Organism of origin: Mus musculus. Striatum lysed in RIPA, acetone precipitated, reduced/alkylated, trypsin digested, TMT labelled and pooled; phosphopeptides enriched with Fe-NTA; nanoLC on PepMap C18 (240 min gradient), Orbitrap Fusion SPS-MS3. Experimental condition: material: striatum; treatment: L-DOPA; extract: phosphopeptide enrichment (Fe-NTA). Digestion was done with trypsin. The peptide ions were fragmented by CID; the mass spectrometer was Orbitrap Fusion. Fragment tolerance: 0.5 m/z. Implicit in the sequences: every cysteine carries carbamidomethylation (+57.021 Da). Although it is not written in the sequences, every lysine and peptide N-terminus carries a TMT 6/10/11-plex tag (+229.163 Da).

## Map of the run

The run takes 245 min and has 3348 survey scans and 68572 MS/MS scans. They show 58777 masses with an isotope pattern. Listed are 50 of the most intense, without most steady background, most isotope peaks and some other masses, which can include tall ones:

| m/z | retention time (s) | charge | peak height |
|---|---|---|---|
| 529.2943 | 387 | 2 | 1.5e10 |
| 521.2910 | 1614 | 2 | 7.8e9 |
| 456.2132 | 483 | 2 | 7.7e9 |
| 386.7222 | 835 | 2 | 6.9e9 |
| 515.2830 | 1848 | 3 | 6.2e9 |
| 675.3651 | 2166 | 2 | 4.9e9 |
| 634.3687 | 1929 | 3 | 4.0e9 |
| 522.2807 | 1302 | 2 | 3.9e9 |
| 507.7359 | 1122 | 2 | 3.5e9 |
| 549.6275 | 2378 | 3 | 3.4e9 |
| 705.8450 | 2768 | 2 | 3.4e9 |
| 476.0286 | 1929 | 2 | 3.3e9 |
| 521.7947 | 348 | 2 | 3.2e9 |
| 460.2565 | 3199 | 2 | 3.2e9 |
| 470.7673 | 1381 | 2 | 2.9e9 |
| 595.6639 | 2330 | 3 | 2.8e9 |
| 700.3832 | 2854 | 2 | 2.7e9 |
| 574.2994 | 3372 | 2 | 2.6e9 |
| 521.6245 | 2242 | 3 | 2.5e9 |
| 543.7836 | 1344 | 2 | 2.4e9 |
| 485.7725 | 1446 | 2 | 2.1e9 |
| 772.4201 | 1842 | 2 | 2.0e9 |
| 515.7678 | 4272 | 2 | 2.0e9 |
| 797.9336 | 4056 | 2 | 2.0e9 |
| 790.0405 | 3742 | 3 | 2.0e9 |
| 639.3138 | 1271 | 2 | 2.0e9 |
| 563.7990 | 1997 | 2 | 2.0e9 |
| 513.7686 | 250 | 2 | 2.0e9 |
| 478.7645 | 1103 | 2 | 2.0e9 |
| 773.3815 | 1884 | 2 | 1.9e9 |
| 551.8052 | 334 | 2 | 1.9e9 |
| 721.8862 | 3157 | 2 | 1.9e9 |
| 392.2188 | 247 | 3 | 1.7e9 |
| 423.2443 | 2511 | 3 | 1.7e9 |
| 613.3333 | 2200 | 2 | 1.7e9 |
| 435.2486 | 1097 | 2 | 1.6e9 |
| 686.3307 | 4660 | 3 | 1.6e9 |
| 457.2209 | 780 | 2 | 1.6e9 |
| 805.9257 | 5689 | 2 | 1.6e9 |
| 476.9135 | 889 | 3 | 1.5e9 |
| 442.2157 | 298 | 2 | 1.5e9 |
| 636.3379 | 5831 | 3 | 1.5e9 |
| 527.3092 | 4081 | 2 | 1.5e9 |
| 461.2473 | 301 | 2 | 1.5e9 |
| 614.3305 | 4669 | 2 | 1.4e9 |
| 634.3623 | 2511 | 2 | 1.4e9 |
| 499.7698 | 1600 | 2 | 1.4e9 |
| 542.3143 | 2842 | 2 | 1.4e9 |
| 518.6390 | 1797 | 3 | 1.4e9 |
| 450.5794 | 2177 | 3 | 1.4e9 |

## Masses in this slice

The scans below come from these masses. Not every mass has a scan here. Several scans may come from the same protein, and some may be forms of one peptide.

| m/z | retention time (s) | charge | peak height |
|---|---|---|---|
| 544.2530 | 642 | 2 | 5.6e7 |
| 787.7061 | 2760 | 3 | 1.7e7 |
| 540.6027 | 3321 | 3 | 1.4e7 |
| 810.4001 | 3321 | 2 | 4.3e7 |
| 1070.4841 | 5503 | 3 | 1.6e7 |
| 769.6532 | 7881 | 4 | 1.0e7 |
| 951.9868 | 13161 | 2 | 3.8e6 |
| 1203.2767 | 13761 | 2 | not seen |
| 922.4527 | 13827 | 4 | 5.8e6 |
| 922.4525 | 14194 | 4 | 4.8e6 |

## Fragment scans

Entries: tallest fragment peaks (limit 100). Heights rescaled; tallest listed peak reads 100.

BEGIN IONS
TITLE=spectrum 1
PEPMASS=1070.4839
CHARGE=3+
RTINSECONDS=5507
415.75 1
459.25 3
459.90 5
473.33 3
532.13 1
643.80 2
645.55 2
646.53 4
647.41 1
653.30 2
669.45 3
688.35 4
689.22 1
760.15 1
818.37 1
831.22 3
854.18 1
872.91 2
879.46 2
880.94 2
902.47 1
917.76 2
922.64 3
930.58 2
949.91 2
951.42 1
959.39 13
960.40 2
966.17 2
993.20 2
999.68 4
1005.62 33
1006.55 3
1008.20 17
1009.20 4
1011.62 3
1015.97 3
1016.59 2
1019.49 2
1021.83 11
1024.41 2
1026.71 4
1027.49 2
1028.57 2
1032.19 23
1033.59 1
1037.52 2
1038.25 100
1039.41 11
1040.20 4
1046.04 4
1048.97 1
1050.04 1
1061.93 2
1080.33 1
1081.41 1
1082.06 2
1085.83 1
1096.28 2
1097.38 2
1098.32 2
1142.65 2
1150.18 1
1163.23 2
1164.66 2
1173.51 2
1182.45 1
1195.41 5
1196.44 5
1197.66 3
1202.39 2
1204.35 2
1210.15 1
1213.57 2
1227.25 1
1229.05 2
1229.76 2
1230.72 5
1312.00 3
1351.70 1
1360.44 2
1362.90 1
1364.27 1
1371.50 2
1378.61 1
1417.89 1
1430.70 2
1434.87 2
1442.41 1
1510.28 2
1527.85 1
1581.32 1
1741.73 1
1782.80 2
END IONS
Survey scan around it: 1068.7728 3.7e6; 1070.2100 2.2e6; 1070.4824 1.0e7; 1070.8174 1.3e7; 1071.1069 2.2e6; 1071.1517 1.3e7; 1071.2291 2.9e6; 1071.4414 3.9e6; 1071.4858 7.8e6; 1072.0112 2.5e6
Peptide: no peptide assigned

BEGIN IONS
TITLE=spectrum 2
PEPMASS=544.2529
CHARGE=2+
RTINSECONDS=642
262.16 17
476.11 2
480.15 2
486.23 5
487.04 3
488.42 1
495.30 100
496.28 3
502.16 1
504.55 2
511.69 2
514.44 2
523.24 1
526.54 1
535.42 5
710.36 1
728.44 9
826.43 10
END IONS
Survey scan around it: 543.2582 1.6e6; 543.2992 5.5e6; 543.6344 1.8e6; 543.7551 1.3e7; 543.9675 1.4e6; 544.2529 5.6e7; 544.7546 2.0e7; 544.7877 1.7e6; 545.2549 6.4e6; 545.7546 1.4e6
Peptide: QS[Phospho]SVDSR - 0.45; alternatively QSS[Phospho]VDSR - 0.45
Assigned peaks for the leading candidate: y2 262.16, parent-H3PO4 2+ 495.30, b3-H3PO4 514.44, parent-H2O 2+ 535.42, b5-H3PO4 728.44, b5 826.43

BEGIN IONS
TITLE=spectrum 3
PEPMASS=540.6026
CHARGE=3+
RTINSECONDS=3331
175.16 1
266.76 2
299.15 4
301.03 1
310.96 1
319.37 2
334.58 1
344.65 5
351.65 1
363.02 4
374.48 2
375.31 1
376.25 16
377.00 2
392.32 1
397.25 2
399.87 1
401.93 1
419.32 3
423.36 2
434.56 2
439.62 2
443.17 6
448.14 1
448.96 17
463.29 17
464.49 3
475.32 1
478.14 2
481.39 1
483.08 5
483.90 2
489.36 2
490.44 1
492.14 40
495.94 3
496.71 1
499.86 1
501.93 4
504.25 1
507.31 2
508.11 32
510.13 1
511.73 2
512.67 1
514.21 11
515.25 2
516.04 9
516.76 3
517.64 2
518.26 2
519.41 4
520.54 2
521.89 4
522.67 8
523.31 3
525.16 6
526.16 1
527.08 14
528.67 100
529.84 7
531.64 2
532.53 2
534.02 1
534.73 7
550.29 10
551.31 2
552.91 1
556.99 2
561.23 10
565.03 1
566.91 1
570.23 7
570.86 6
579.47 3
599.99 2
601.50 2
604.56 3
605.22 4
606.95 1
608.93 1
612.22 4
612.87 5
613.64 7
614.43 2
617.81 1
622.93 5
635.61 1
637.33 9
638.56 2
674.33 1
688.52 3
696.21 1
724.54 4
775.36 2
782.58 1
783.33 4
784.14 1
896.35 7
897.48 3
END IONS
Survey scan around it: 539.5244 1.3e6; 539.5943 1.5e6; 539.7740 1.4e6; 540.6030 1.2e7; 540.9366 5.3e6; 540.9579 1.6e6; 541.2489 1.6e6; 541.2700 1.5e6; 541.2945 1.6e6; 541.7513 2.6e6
Peptide: S[Phospho]SSPDLSSSSK - 0.65; alternatively SSS[Phospho]PDLSSSSK - 0.25; alternatively SS[Phospho]SPDLSSSSK - 0.10
Assigned peaks for the leading candidate: y1 376.25, b1 397.25, y6 2+ 419.32, b7-H3PO4 2+ 443.17, b6 2+ 448.96, y2 463.29, y2 13C 464.49, b7 2+ 492.14, parent-H3PO4 3+ 508.11, b8-H2O 2+ or b8-NH3 2+ 527.08, y3 550.29, y3 13C 551.31, y4 637.33, b5 783.33, b5 13C 784.14, b6 896.35, b6 13C 897.48

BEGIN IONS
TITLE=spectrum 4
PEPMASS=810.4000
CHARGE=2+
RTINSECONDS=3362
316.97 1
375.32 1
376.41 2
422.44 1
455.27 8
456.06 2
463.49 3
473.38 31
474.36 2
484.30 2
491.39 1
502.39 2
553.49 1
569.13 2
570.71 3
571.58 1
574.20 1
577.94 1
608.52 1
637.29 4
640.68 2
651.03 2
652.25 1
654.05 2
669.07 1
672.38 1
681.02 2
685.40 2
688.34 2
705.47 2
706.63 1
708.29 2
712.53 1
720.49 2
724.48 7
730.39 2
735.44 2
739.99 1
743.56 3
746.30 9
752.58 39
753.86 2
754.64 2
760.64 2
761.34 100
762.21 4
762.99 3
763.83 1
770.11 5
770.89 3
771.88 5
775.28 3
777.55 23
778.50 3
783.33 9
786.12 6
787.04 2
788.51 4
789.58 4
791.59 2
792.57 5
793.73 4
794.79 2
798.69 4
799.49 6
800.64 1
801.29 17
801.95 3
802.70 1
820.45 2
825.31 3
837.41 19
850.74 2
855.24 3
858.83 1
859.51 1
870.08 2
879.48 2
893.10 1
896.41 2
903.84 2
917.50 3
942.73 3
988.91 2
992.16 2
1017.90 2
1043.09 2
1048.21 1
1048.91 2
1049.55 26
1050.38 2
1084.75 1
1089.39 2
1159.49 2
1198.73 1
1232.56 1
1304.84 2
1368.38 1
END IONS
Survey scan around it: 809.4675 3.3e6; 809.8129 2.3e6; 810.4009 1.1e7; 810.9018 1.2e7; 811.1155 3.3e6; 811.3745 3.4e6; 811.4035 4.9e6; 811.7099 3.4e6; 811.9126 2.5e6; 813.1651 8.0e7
Peptide: SSS[Phospho]PDLSSSSK - 0.60; alternatively SS[Phospho]SPDLSSSSK - 0.25; alternatively S[Phospho]SSPDLSSSSK - 0.10
Assigned peaks for the leading candidate: y2 463.49, b3-H3PO4 473.38, b3-H3PO4 13C 474.36, y4 637.29, b5-H3PO4 685.40, y5 724.48, parent-H3PO4 2+ 761.34, b5 783.33, parent-H2O 2+ 801.29, y6-NH3 820.45, y6 837.41, b6 896.41, y8 1049.55, y8 13C 1050.38

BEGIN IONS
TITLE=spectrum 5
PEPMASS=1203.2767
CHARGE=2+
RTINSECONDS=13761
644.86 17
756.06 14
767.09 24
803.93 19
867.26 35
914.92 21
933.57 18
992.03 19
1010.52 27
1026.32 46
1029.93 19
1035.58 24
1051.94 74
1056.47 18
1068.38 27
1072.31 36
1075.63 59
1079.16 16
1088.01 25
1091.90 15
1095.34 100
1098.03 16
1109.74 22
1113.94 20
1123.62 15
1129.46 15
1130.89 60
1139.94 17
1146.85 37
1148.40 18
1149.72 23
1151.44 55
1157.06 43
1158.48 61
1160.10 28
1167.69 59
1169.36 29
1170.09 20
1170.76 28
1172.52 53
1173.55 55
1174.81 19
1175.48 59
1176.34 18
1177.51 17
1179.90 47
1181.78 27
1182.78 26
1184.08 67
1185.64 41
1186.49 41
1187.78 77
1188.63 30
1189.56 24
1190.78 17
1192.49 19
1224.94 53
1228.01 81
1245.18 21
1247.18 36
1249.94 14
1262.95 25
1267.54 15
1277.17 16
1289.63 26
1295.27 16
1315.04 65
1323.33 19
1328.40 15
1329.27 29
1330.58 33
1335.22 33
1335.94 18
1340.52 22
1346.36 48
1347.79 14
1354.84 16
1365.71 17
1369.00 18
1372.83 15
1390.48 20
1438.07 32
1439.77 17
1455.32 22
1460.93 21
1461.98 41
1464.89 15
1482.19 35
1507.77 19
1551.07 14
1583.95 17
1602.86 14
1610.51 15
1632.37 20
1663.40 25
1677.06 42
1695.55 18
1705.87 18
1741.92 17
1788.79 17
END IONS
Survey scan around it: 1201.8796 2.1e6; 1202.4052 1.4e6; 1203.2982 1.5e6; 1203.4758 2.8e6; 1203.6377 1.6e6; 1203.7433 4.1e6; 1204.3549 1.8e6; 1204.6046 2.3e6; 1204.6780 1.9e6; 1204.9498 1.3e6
Peptide: not identified

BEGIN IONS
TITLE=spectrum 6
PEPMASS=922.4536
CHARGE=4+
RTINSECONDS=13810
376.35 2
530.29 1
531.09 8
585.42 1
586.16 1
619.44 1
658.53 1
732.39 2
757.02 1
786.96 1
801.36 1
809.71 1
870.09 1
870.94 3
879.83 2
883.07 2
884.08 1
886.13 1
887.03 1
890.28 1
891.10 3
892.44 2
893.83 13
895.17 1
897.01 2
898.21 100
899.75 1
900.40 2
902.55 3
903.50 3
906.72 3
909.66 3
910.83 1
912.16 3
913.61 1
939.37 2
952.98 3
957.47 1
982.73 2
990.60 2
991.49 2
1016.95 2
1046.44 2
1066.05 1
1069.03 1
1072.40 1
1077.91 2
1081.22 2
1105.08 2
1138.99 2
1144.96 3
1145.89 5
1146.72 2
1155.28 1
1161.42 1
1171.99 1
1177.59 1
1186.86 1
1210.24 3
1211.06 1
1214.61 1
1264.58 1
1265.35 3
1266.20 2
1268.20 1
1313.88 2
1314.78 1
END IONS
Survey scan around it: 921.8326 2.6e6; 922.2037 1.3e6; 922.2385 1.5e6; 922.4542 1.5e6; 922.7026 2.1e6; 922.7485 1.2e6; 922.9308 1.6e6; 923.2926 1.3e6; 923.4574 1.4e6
Peptide: MPSLPQDGVIQGSS[Phospho]PVDLGTELPYQCTMK - 0.70; alternatively MPSLPQDGVIQGS[Phospho]SPVDLGTELPYQCTMK - 0.20; alternatively something else - 0.10
Assigned peaks for the leading candidate: b15-H2O 2+ or b15-NH3 2+ 893.83, parent-H3PO4 4+ 898.21, b15 2+ 902.55, y15 2+ 991.49, b20 2+ 1144.96

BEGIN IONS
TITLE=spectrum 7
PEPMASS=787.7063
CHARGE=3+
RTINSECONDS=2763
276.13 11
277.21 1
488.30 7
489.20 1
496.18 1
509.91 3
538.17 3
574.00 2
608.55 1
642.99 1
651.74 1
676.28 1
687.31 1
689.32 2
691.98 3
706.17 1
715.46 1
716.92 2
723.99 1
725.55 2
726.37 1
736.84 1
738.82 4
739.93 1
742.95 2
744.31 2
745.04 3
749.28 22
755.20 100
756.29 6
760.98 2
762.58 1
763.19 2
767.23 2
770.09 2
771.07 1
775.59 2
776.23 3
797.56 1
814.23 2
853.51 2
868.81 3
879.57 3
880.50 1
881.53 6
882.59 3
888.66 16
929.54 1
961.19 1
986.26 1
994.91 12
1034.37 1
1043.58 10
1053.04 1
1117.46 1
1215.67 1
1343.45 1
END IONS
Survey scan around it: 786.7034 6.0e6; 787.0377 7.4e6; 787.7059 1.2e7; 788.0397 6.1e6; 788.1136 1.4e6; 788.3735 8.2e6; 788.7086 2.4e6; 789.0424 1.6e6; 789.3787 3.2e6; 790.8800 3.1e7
Peptide: LSQSVHHGASSEGSLS[Phospho]PDTR - 0.55; alternatively LSQSVHHGASS[Phospho]EGSLSPDTR - 0.25; alternatively LSQSVHHGAS[Phospho]SEGSLSPDTR - 0.10; alternatively LSQSVHHGASSEGS[Phospho]LSPDTR - 0.05
Assigned peaks for the leading candidate: y2 276.13, y4 488.30, y4 13C 489.20, b7 2+ 509.91, b8 2+ 538.17, b9 2+ 574.00, y14-H3PO4 2+ 691.98, b12 2+ 725.55, b5 744.31, b13-H2O 2+ 745.04, parent-H3PO4 3+ 755.20, b6 881.53, b6 13C 882.59, b16-H3PO4 2+ 888.66, b18-H3PO4 2+ 994.91, b18 2+ 1043.58

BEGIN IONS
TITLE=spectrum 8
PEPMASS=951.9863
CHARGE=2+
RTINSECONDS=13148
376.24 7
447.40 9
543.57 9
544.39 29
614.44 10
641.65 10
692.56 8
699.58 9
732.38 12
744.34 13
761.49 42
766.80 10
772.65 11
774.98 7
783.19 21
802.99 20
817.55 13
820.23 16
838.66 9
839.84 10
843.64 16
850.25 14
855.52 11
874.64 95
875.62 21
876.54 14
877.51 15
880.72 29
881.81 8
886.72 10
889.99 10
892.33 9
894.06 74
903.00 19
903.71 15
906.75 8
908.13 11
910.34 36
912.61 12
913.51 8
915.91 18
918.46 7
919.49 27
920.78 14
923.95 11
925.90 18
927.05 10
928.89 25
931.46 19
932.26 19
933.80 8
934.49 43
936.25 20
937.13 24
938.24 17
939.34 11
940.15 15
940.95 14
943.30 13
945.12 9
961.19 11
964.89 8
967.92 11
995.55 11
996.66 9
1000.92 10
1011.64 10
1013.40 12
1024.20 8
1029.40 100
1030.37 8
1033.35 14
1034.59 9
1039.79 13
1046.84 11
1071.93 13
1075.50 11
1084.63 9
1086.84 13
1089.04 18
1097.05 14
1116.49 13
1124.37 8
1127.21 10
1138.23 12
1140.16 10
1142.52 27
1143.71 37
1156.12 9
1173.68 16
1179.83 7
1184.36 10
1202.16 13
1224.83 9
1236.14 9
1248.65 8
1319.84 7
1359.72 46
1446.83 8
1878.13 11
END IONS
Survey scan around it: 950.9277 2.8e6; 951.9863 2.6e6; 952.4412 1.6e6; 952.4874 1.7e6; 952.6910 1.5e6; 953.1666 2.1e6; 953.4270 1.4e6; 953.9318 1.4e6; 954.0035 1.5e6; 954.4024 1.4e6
Peptide: VLTAFLPDSSVSGTS[Phospho]L - 0.95; alternatively VLTAFLPDSSVSGT[Phospho]SL - 0.05
Assigned peaks for the leading candidate: b3 543.57, y5 544.39, b4 614.44, b5 761.49, b6 874.64, b6 13C 875.62, parent-H3PO4 2+ 903.00, y10-H3PO4 931.46, y9 932.26, parent-H2O 2+ 943.30, y10 1029.40, y10 13C 1030.37, b8 1086.84, y11-H2O 1124.37, y11 1142.52, b9 1173.68, b11 1359.72, b12 1446.83

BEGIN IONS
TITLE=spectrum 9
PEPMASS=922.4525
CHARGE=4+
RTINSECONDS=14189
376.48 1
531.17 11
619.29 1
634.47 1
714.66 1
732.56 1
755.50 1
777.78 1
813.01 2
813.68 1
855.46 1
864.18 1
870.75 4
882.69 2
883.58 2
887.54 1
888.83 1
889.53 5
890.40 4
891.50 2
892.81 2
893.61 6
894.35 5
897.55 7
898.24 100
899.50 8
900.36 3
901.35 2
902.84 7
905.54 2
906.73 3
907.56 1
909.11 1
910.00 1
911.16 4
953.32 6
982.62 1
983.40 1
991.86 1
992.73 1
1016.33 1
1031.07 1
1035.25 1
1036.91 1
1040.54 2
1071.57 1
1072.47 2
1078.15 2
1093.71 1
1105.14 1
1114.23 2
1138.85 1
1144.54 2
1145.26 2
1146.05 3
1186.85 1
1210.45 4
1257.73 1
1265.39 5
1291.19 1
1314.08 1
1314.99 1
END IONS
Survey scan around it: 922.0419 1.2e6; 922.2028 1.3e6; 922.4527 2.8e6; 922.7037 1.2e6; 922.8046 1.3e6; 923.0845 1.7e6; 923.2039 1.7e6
Peptide: FKGPGDTSNFDDYEEEEIRVS[Phospho]INEK at M+1 - 0.90
Assigned peaks: b6 2+ 531.17, b11 2+ 813.01, y12-H2O 2+ 883.58, y5 899.50, y5 13C 900.36

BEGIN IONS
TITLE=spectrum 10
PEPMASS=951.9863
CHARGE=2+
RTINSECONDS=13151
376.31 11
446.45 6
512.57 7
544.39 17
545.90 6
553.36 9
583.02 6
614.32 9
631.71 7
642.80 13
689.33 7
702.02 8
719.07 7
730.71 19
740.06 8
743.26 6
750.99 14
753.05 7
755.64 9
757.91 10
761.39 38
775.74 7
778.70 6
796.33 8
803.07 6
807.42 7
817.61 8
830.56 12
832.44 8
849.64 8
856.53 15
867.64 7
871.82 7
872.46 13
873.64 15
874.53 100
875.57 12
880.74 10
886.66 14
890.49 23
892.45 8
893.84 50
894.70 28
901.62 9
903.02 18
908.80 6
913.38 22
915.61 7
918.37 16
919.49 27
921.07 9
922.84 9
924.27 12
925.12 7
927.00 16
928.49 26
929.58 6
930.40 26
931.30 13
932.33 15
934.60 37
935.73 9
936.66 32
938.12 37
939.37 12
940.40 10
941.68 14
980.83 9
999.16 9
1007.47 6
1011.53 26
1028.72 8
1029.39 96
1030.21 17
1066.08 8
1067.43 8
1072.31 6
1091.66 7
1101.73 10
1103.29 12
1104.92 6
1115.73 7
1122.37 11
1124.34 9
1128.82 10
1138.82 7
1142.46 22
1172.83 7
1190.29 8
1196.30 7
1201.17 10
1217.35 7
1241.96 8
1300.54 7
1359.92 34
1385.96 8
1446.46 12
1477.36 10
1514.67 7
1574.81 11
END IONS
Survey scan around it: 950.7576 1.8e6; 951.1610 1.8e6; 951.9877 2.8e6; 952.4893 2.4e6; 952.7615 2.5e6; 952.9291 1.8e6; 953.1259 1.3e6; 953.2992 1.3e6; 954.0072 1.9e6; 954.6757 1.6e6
The same precursor as scan 8 and at about the same time. Recurring here: that scan's b4, b5, b6, b11, y9, y10 and y11.
Peptide: VLTAFLPDSSVSGTS[Phospho]L - 0.85; alternatively VLTAFLPDSSVSGT[Phospho]SL - 0.10
Assigned peaks for the leading candidate: b4 614.32, b5 761.39, b6-H2O 856.53, b6 874.53, b6 13C 875.57, parent-H3PO4 2+ 903.02, y9 932.33, y10 1029.39, y10 13C 1030.21, y11 1142.46, b11 1359.92, y15 1574.81

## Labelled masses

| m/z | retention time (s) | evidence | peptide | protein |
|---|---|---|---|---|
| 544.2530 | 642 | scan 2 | QS[Phospho]SVDSR (site uncertain) | Tanc2 |
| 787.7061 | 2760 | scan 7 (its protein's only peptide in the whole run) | LSQSVHHGASSEGSLS[Phospho]PDTR (site uncertain) | Wasf3 (rests on one peptide) |
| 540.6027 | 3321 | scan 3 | S[Phospho]SSPDLSSSSK (site uncertain) | Fry |
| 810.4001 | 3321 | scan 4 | SSS[Phospho]PDLSSSSK (site uncertain) | Fry |
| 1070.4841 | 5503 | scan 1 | unknown | - |
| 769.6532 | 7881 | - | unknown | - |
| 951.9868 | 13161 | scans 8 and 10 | VLTAFLPDSSVSGTS[Phospho]L (site uncertain) | Fry |
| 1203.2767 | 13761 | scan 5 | unknown | - |
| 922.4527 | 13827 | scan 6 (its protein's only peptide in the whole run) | MPSLPQDGVIQGSS[Phospho]PVDLGTELPYQCTMK (site uncertain) | Ttll7 (rests on one peptide) |
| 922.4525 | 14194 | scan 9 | FKGPGDTSNFDDYEEEEIRVS[Phospho]INEK at M+1 | Prkaca |

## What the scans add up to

- Scans 3, 4, 8 and 10: 2 peptides of Protein furry homolog (Fry, E9Q8I9). These scans cover residues 1938-1948 and 3005-3020 of its 3020 residues.